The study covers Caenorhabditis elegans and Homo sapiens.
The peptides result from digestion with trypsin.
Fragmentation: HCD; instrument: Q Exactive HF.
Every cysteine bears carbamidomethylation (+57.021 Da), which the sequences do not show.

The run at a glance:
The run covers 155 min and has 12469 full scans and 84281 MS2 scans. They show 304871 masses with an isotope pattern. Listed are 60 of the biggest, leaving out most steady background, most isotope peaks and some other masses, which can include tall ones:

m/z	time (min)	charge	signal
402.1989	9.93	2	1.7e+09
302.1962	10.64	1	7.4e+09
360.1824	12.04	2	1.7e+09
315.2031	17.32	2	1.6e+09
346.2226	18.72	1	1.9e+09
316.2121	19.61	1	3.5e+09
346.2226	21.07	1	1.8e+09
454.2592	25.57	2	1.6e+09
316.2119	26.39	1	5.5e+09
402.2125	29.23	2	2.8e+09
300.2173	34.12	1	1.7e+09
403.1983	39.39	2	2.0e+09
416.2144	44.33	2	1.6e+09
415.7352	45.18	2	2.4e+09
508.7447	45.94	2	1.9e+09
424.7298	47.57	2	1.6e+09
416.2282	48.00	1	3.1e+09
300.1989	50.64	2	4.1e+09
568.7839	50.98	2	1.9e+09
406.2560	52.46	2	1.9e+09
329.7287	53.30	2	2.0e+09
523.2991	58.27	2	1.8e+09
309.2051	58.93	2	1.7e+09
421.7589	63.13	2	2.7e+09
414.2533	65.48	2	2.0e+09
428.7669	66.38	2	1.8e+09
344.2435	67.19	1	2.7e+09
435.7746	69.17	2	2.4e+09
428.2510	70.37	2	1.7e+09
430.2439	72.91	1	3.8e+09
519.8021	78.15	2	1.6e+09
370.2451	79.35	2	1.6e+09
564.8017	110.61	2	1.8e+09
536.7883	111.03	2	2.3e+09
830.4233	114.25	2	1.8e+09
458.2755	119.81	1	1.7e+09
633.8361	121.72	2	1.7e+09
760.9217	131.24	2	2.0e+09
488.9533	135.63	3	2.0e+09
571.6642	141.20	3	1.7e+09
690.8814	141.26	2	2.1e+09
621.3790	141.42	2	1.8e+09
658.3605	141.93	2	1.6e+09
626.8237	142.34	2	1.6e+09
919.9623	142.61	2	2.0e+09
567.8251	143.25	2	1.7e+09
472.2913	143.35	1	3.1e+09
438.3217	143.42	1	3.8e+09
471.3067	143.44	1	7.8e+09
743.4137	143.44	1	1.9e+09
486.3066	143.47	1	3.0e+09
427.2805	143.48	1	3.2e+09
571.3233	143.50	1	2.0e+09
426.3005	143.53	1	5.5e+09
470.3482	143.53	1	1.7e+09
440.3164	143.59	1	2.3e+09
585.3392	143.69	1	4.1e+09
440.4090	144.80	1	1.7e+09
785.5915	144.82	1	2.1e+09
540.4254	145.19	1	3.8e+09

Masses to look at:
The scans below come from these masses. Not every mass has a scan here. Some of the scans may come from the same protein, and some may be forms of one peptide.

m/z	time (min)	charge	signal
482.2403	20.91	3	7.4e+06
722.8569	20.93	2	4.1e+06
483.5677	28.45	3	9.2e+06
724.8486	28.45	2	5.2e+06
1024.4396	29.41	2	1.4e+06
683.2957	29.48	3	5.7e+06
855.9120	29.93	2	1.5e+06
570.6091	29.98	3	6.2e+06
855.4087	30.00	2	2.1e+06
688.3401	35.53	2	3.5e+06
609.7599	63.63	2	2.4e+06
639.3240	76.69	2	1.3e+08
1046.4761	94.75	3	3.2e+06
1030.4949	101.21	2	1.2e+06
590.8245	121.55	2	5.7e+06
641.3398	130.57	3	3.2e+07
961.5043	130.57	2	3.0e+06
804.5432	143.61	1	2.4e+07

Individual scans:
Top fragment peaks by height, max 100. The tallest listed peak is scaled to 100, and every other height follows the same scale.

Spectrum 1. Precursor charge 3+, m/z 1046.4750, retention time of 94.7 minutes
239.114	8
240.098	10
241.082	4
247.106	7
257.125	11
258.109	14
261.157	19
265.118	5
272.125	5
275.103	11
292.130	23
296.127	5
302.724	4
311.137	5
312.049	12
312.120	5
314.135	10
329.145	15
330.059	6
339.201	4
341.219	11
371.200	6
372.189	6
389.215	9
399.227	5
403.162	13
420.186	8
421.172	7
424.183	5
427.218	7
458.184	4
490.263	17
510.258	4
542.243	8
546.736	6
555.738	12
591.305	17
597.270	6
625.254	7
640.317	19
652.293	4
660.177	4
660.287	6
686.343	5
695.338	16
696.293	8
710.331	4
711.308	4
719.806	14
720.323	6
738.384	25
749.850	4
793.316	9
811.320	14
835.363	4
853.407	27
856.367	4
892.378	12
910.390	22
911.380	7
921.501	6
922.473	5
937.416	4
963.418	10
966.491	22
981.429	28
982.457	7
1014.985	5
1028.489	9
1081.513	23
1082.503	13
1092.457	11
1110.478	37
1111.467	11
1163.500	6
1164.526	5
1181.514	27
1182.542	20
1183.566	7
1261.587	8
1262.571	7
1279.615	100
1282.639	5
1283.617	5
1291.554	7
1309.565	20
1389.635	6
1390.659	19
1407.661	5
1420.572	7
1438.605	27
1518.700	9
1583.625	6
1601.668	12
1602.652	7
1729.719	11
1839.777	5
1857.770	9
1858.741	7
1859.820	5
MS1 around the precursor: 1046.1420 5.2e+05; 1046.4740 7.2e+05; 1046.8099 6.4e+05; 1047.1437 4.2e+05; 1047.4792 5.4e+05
Likeliest peptide: unknown

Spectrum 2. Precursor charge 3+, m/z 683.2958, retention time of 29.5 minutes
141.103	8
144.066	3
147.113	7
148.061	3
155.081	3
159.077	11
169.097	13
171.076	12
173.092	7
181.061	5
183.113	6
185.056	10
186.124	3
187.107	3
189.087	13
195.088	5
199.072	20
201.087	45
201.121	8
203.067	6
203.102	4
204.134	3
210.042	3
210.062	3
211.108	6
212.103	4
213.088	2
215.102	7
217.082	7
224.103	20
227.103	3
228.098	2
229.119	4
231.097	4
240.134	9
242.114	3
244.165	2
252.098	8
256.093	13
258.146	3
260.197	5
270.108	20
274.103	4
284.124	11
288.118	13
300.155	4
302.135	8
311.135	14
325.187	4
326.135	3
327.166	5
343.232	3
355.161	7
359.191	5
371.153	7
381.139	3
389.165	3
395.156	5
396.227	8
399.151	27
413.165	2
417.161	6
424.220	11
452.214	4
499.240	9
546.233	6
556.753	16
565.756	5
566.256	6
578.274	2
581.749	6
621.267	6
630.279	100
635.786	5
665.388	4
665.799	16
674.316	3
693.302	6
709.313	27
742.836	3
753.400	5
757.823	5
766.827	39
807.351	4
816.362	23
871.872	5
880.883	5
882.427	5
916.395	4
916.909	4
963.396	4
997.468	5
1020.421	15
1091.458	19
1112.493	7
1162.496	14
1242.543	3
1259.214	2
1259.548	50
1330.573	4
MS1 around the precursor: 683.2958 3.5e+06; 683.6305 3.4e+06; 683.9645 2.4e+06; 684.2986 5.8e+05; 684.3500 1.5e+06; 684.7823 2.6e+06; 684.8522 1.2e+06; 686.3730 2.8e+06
Likeliest peptide: ESAEVDSAPAAGGRKDEDDE - 99%
Protein: Proteoglycan 4 (CELE_ZC449.5, Q23330)
Labelled peaks: int AP-CO at 141.103 | y1 at 148.061 | int SA at 159.077 | int AP at 169.097 | int AE-CO at 173.092 | int DS-H2O at 185.056 | int VD-CO at 187.107 | a2 at 189.087 | b2-H2O at 199.072 | int AE at 201.087 | int EV-CO at 201.121 | int DS at 203.067 | int EV-H2O at 211.108 | int VD at 215.102 | b2 at 217.082 | int EV at 229.119 | int APA at 240.134 | int DSA-H2O at 256.093 | b3-H2O at 270.108 | int DSA at 274.103 | int VDS-H2O at 284.124 | b3 at 288.118 | int AEV at 300.155 | int VDS at 302.135 | int SAPA at 327.166 | int DSAP at 371.153 | a4 at 389.165 | b4-H2O at 399.151 | b4 at 417.161 | y10 2+ at 546.233 | y11 2+ at 581.749 | y12-H2O 2+ at 621.267 | y12 2+ at 630.279 | y13 2+ at 665.799 | y14 2+ at 709.313 | y15-H2O 2+ at 757.823 | y15 2+ at 766.827 | y16-H2O 2+ at 807.351 | y16 2+ at 816.362 | y17-H2O 2+ at 871.872 | y17 2+ at 880.883 | y18 2+ at 916.395 | y8 at 963.396 | y9 at 1020.421 | y10 at 1091.458 | y11 at 1162.496 | y12 at 1259.548 | y13 at 1330.573

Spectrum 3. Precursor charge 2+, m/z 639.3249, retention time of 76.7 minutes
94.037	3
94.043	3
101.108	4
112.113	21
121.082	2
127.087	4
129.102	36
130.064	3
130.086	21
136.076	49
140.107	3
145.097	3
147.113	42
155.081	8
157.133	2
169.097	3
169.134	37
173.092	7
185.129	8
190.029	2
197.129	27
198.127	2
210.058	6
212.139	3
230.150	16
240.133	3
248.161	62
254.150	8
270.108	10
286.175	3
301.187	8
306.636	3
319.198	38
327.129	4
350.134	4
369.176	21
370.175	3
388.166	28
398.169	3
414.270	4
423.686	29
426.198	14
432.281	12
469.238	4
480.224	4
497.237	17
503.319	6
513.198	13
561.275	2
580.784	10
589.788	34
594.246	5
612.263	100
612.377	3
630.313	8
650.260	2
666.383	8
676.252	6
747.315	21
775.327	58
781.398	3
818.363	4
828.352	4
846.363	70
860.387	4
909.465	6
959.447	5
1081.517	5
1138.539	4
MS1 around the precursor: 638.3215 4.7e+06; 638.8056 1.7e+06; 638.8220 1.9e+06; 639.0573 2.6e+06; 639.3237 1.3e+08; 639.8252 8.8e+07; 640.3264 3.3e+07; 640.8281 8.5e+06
Likeliest peptide: MADKDGDLIATK - 35%
Protein: Calumenin (CALU, O43852, Homo sapiens), if the peptide is right
Labelled peaks: imm(K) at 101.108 | y1-H2O at 129.102 | y1-NH3 at 130.086 | y1 at 147.113 | y2-H2O at 230.150 | y2 at 248.161 | int IAT at 286.175 | y3-H2O at 301.187 | y3 at 319.198 | y4-H2O at 414.270 | b8 2+ at 423.686 | y4 at 432.281 | b9 2+ at 480.224 | precursor-H2O 2+ at 630.313 | b8-H2O at 828.352 | b8 at 846.363 | b9 at 959.447

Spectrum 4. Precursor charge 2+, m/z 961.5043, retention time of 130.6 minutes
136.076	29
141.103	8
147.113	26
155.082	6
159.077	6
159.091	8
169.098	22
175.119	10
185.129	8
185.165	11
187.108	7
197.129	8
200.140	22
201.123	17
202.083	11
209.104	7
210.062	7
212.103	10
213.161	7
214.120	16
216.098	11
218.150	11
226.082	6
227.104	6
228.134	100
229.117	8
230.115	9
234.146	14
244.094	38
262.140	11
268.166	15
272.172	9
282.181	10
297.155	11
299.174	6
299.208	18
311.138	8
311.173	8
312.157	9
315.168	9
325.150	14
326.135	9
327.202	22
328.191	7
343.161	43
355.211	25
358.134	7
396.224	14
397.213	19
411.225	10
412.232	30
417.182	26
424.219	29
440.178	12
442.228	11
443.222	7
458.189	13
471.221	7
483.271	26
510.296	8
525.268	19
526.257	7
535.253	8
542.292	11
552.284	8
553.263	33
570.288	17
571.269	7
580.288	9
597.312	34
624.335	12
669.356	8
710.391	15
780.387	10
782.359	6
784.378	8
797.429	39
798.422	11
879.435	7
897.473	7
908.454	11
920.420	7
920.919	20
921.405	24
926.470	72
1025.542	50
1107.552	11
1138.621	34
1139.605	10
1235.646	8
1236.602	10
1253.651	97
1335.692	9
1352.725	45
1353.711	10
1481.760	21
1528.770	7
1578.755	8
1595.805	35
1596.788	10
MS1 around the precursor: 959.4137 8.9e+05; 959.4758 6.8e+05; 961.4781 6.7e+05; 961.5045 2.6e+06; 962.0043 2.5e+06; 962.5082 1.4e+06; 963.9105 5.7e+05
Likeliest peptide: GGIVNEVDLVESLNAGHAK - 99%
Protein: D-3-phosphoglycerate dehydrogenase (phdh-1, O17626)
Labelled peaks: y1 at 147.113 | int IV-CO at 185.165 | a3 at 200.140 | y2-NH3 at 201.123 | int HA at 209.104 | int IV at 213.161 | int VN at 214.120 | int NE-CO at 216.098 | y2 at 218.150 | int NE-H2O at 226.082 | b3 at 228.134 | int EV at 229.117 | int NE at 244.094 | int SLN-H2O at 297.155 | int LNA at 299.174 | a4 at 299.208 | int SLN at 315.168 | int VNE-H2O at 325.150 | b4 at 327.202 | int VNE at 343.161 | y3 at 355.211 | y4 at 412.232 | b5-NH3 at 424.219 | int VNEV at 442.228 | int NEVD at 458.189 | y5 at 483.271 | a6 at 542.292 | b6-H2O at 552.284 | b6-NH3 at 553.263 | b6 at 570.288 | y6-NH3 at 580.288 | y6 at 597.312 | b7 at 669.356 | y7 at 710.391 | b8 at 784.378 | y8 at 797.429 | b18-H2O 2+ at 879.435 | b9 at 897.473 | y9-H2O at 908.454 | y9 at 926.470 | y10 at 1025.542 | y11 at 1138.621 | y12-H2O at 1235.646 | y12 at 1253.651 | y13-NH3 at 1335.692 | y13 at 1352.725 | y14 at 1481.760 | y15 at 1595.805

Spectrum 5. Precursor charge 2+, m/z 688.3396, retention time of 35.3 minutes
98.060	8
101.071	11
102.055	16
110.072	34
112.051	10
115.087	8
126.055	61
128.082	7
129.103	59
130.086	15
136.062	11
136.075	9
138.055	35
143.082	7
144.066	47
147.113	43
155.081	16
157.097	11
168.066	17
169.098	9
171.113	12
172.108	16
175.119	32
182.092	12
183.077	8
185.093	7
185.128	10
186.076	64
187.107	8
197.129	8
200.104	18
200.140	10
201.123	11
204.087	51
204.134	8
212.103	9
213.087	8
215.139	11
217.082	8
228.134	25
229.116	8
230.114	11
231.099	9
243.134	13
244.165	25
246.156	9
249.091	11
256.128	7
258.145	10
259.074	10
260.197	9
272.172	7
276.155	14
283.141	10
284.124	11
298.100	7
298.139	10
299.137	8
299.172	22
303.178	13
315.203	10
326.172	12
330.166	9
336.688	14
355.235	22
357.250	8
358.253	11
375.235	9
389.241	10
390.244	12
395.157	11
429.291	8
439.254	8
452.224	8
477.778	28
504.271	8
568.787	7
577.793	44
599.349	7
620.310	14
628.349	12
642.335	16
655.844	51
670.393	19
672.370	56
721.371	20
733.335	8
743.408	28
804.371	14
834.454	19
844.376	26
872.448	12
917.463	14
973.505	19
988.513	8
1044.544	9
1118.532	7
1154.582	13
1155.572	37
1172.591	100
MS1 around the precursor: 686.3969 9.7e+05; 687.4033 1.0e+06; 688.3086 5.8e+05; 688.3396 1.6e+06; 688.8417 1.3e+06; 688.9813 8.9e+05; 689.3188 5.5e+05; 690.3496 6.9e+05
Likeliest peptide: QATEAPAELSR with O-linked sugar of composition HexNAc1 (+203.079 Da); the site is not settled - 90%
Protein: Proteoglycan 4 (CELE_ZC449.5, Q23330)
Labelled peaks: a1 at 101.071 | imm(E) at 102.055 | ox HexNAc fragment at 138.055 | ox HexNAc fragment at 144.066 | ox HexNAc-2H2O at 168.066 | a2 at 172.108 | y1 at 175.119 | b2-H2O at 182.092 | b2-NH3 at 183.077 | ox HexNAc-H2O at 186.076 | b2 at 200.104 | ox HexNAc at 204.087 | b3-H2O at 283.141 | b3-NH3 at 284.124 | int EAP at 298.139 | int ELS at 330.166 | y6 2+ at 336.688 | y3 at 375.235 | y6 at 672.370 | y7 at 743.408 | y8 at 872.448 | y9 at 973.505 | y10 at 1044.544 | Y0 at 1172.591

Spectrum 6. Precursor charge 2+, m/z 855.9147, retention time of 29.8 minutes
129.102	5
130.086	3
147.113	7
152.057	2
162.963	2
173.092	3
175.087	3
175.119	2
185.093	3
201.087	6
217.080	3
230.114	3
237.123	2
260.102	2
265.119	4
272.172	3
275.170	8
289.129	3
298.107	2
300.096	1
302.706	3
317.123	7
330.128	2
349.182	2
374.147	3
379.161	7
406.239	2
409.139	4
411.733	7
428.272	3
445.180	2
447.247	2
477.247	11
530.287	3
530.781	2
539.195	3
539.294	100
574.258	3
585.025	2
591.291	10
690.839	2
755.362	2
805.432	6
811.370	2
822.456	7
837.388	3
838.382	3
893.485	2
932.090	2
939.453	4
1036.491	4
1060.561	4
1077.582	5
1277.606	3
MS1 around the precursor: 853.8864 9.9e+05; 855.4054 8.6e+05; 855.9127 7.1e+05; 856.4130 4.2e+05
Likeliest peptide: AEETSDPSAPPAERPR selected as M+1 - 99%
Protein: RRM domain-containing protein (drr-2, O45781)
Labelled peaks: a2 at 173.092 | y1 at 175.119 | int PS at 185.093 | b2 at 201.087 | y2 at 272.172 | b3 at 330.128 | y3 at 428.272 | y8 2+ at 447.247 | y10-H2O 2+ at 530.287 | y10-NH3 2+ at 530.781 | y10 2+ at 539.294 | y13 2+ at 690.839 | y14 2+ at 755.362 | y7-NH3 at 805.432 | y15-NH3 2+ at 811.370 | y7 at 822.456 | y8 at 893.485 | y10-NH3 at 1060.561 | y10 at 1077.582

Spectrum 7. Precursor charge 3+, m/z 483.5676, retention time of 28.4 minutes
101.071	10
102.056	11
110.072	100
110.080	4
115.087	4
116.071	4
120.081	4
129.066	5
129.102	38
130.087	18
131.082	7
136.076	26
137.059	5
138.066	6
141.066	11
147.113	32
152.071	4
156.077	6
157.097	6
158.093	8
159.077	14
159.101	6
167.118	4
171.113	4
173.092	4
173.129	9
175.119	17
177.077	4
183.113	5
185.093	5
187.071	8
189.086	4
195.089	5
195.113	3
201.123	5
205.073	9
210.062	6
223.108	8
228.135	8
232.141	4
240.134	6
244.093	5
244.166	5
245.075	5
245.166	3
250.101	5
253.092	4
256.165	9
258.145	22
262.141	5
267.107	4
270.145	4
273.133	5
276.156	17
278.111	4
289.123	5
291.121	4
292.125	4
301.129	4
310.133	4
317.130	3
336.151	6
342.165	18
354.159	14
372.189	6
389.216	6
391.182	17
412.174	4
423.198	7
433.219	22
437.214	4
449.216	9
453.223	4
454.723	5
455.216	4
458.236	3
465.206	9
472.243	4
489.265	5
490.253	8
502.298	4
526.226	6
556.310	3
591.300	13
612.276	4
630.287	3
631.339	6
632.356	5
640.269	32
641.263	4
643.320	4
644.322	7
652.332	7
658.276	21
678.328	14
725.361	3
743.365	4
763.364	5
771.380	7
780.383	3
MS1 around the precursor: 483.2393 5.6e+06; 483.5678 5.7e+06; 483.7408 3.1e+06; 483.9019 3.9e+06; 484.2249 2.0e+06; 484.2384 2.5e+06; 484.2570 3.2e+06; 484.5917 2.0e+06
Likeliest peptide: EERENLSTVDEK - 99%
Protein: Proteoglycan 4 (CELE_ZC449.5, Q23330)
Labelled peaks: a1 at 102.056 | y1-H2O at 129.102 | y1-NH3 at 130.087 | y1 at 147.113 | y2-H2O at 258.145 | y2 at 276.156 | y3 at 391.182 | y4-H2O at 472.243 | y4 at 490.253 | b4-H2O at 526.226 | y5 at 591.300 | a5 at 630.287 | b5-H2O at 640.269 | b5-NH3 at 641.263 | b5 at 658.276 | y6 at 678.328

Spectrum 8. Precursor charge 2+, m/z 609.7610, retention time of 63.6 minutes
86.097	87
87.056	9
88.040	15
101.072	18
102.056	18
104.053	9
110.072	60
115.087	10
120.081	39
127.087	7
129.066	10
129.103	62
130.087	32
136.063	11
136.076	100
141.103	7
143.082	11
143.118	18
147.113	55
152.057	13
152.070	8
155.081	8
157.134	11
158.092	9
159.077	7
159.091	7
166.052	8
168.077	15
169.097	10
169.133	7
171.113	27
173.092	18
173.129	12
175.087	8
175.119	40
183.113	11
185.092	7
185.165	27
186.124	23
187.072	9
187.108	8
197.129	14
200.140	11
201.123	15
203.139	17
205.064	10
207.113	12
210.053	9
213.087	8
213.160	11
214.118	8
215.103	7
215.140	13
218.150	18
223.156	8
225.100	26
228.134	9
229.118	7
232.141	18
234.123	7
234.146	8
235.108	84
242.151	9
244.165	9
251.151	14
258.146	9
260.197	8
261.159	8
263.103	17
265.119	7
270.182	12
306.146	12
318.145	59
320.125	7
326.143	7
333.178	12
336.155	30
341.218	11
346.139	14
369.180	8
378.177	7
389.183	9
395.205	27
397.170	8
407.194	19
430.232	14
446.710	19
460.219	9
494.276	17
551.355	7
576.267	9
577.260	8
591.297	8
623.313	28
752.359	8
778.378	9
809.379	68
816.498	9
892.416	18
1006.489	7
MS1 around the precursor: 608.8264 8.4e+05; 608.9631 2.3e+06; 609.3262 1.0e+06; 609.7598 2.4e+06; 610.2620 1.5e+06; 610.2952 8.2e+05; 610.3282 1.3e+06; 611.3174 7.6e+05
Likeliest peptide: DFM(+15.99)GEEVYGR - 99%
Protein: D-3-phosphoglycerate dehydrogenase (phdh-1, O17626)
Labelled peaks: a1 at 88.040 | imm(E) at 102.056 | imm(M) at 104.053 | imm(F) at 120.081 | imm(Y) at 136.076 | y1-NH3 at 158.092 | y1 at 175.119 | y2 at 232.141 | a2 at 235.108 | b2 at 263.103 | b3-CH4SO at 346.139 | y3-NH3 at 378.177 | y3 at 395.205 | y4 at 494.276 | y5 at 623.313 | y6 at 752.359 | y7 at 809.379 | y8-CH4SO at 892.416

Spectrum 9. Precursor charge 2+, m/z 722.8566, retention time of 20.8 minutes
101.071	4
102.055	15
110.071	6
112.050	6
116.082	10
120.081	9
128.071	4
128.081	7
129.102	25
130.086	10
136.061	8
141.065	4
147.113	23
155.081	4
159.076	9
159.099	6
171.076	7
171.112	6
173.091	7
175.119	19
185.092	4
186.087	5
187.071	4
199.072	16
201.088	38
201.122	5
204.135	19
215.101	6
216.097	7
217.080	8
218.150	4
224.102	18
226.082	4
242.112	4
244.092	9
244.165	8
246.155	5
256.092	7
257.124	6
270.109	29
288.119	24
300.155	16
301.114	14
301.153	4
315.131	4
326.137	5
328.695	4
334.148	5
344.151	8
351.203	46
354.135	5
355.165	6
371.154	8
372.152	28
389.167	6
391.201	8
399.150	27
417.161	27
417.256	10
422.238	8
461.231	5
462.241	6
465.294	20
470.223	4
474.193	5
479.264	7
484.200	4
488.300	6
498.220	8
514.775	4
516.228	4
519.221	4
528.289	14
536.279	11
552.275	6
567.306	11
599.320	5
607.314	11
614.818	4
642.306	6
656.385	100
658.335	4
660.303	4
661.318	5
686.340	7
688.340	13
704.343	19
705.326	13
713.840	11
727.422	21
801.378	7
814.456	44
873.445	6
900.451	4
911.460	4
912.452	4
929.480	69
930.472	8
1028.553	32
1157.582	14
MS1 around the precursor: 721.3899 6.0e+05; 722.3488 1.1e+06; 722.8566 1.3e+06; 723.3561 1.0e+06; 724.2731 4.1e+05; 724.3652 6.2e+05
Relative to scan 2, this peptide measures about 603.17 Da lighter. The peaks in common include that scan's b2, b3 and b4. Shifted by that mass, divided by the ion's charge: scan 2's y9 to 417.256 (y4 here), y10 to 488.300 (y5 here), y12 to 656.385 (y7 here), y12 2+ to 328.695 (y7 2+ here), y13 to 727.422 (y8 here).
Likeliest peptide: ESAEVDSAPAAGGRK - 99%
Protein: Proteoglycan 4 (CELE_ZC449.5, Q23330)
Labelled peaks: a1 at 102.055 | y1-H2O at 129.102 | y1-NH3 at 130.086 | int SA-H2O at 141.065 | y1 at 147.113 | int SA at 159.076 | int AE-CO at 173.091 | int AGG at 186.087 | b2-H2O at 199.072 | int AE at 201.088 | int VD at 215.101 | b2 at 217.080 | int AAGG at 257.124 | b3-H2O at 270.109 | b3 at 288.119 | int AEV at 300.155 | y7 2+ at 328.695 | int DSAP at 371.154 | a4 at 389.167 | b4-H2O at 399.150 | b4 at 417.161 | y4 at 417.256 | y5 at 488.300 | b5-H2O at 498.220 | y11 2+ at 514.775 | b5 at 516.228 | y13 2+ at 614.818 | y7 at 656.385 | y14 2+ at 658.335 | y8 at 727.422 | y9 at 814.456 | y10-H2O at 911.460 | y10-NH3 at 912.452 | y10 at 929.480 | y11 at 1028.553 | y12 at 1157.582

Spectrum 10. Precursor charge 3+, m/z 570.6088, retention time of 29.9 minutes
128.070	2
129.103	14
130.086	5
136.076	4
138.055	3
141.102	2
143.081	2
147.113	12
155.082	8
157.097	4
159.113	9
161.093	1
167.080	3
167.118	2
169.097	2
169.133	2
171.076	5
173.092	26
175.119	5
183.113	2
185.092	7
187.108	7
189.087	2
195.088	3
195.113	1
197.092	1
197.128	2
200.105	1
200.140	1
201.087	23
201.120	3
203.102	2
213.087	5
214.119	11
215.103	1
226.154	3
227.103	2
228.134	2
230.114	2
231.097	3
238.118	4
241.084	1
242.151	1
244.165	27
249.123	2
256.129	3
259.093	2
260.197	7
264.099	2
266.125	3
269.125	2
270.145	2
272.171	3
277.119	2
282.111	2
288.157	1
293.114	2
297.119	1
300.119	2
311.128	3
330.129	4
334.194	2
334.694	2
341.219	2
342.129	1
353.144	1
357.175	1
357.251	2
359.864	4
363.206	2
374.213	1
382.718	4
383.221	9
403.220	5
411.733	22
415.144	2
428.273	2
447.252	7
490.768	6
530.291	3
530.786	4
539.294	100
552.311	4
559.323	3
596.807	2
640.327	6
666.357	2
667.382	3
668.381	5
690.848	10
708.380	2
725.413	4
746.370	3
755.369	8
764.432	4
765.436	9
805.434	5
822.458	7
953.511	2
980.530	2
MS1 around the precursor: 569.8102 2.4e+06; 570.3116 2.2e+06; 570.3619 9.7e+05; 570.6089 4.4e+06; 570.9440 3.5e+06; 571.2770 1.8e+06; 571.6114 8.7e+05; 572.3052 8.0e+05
Likeliest peptide: AEETSDPSAPPAERPR - 99%
Protein: RRM domain-containing protein (drr-2, O45781)
Labelled peaks: int AP-CO at 141.102 | int PS-CO at 157.097 | int TS-CO at 161.093 | int PS-H2O at 167.080 | int PP-CO at 167.118 | int AP at 169.097 | int TS-H2O at 171.076 | a2 at 173.092 | y1 at 175.119 | int PS at 185.092 | int TS at 189.087 | int PP at 195.113 | b2 at 201.087 | int ET-CO at 203.102 | int DP at 213.087 | int ET at 231.097 | int PSA-H2O at 238.118 | int EE-H2O at 241.084 | int PSA at 256.129 | int EE at 259.093 | y2 at 272.171 | int SDP-H2O at 282.111 | int SDP at 300.119 | b3 at 330.129 | y6 2+ at 363.206 | y7-NH3 2+ at 403.220 | y7 2+ at 411.733 | y3 at 428.273 | y8 2+ at 447.252 | y9 2+ at 490.768 | y10-H2O 2+ at 530.291 | y10-NH3 2+ at 530.786 | y10 2+ at 539.294 | y11 2+ at 596.807 | y12 2+ at 640.327 | y13 2+ at 690.848 | y6-NH3 at 708.380 | y6 at 725.413 | y14-H2O 2+ at 746.370 | y14 2+ at 755.369 | y7-NH3 at 805.434 | y7 at 822.458 | y9 at 980.530

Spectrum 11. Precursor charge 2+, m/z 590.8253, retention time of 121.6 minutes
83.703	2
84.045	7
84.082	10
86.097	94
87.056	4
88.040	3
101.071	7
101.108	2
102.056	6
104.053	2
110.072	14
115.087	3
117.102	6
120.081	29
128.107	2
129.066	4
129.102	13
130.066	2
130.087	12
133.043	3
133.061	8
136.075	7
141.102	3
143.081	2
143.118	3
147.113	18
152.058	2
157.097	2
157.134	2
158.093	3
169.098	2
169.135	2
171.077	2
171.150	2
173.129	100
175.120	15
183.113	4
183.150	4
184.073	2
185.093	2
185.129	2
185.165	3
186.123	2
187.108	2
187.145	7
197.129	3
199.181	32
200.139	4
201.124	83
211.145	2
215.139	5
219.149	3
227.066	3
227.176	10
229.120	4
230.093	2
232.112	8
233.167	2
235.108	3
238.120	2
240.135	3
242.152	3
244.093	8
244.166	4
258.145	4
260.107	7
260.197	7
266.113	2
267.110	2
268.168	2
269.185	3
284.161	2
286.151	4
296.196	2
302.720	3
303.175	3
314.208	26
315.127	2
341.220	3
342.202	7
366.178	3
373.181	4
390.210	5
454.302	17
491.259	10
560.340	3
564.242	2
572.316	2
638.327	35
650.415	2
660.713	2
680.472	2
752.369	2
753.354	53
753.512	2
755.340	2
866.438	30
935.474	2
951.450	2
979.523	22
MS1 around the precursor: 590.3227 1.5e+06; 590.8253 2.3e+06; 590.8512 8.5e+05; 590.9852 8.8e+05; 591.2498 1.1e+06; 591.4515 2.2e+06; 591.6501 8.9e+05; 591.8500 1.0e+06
Likeliest peptide: SILIDFTSGAR selected as M+1 - 99%
Protein: DNA-directed RNA polymerase subunit (rpoa-1, G5ED21)
Labelled peaks: imm(L/I) at 86.097 | imm(D) at 88.040 | int GA-CO at 101.071 | imm(F) at 120.081 | int GA at 129.066 | y1-NH3 at 158.093 | a2 at 173.129 | y1 at 175.120 | b2-H2O at 183.113 | int IL-CO at 199.181 | b2 at 201.124 | int IL at 227.176 | int ID at 229.120 | y3-NH3 at 286.151 | b3-H2O at 296.196 | y3 at 303.175 | b3 at 314.208 | int LID at 342.202 | y4-NH3 at 373.181 | y4 at 390.210 | y5 at 491.259 | y6 at 638.327 | y7 at 753.354 | y8 at 866.438 | y9 at 979.523

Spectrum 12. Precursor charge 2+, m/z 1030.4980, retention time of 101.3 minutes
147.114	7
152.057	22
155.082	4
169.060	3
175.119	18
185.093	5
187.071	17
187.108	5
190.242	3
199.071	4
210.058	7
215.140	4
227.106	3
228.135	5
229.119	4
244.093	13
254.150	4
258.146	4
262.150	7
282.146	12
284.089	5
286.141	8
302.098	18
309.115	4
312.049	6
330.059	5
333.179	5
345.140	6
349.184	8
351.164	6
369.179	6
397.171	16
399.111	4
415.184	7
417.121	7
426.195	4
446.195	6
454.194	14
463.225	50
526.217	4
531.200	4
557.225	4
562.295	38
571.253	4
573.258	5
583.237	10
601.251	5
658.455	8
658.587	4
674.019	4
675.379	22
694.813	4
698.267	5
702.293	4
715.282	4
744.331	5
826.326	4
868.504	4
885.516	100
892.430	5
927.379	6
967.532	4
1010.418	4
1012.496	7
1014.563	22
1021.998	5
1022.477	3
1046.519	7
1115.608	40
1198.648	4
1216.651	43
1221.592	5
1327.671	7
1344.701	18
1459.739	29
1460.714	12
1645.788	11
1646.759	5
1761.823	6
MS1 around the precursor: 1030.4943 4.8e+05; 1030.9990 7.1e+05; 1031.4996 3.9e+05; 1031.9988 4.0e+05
Likeliest peptide: EGLDGEDQTTEPLLVNSSR - 99%
Protein: DNA-directed RNA polymerase subunit (rpoa-1, G5ED21)
Labelled peaks: b2-H2O at 169.060 | y1 at 175.119 | b2 at 187.071 | int LD at 229.119 | int DQ at 244.093 | y2 at 262.150 | b3-H2O at 282.146 | int DGE-H2O at 284.089 | int GLD at 286.141 | int DGE at 302.098 | int DQT at 345.140 | y3 at 349.184 | b4-H2O at 397.171 | b4 at 415.184 | y4-NH3 at 446.195 | b5-H2O at 454.194 | y4 at 463.225 | y5 at 562.295 | b6-H2O at 583.237 | b6 at 601.251 | y6 at 675.379 | b7-H2O at 698.267 | b8-H2O at 826.326 | y8 at 885.516 | b9-H2O at 927.379 | y9 at 1014.563 | y10 at 1115.608 | y11-H2O at 1198.648 | y11 at 1216.651 | y12-NH3 at 1327.671 | y12 at 1344.701 | y13 at 1459.739 | y15 at 1645.788

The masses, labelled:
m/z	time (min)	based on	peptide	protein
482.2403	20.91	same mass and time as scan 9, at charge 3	ESAEVDSAPAAGGRK	Proteoglycan 4 (Q23330)
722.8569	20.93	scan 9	ESAEVDSAPAAGGRK	Proteoglycan 4 (Q23330)
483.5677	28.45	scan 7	EERENLSTVDEK	Proteoglycan 4 (Q23330)
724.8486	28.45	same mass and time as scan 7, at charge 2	EERENLSTVDEK	Proteoglycan 4 (Q23330)
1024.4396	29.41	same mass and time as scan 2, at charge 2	ESAEVDSAPAAGGRKDEDDE	Proteoglycan 4 (Q23330)
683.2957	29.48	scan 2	ESAEVDSAPAAGGRKDEDDE	Proteoglycan 4 (Q23330)
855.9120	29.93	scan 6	AEETSDPSAPPAERPR selected as M+1	drr-2
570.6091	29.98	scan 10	AEETSDPSAPPAERPR	drr-2
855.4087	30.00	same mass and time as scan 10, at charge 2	AEETSDPSAPPAERPR	drr-2
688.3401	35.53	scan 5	QATEAPAELSR + O-linked sugar of composition HexNAc1 (+203.079 Da) (site open)	Proteoglycan 4 (Q23330)
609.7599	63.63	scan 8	DFM(+15.99)GEEVYGR	phdh-1
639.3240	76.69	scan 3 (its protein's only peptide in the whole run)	MADKDGDLIATK (only a guess)	CALU, if the peptide is right (rests on one peptide)
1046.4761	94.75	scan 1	unknown	-
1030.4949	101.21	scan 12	EGLDGEDQTTEPLLVNSSR	rpoa-1
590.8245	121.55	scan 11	SILIDFTSGAR selected as M+1	rpoa-1
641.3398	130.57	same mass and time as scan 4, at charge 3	GGIVNEVDLVESLNAGHAK	phdh-1
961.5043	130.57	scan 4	GGIVNEVDLVESLNAGHAK	phdh-1
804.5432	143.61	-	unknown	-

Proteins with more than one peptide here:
- Scans 2, 5, 7 and 9: 4 peptides of Proteoglycan 4 (CELE_ZC449.5, Q23330). These scans cover residues 393-403, 449-460 and 474-493 of its 493 residues.
- Scans 4 and 8: 2 peptides of D-3-phosphoglycerate dehydrogenase (phdh-1, O17626). These scans cover residues 137-146 and 237-255 of its 322 residues.
- Scans 11 and 12: 2 peptides of DNA-directed RNA polymerase subunit (rpoa-1, G5ED21). These scans cover residues 234-244 and 1478-1496 of its 1737 residues.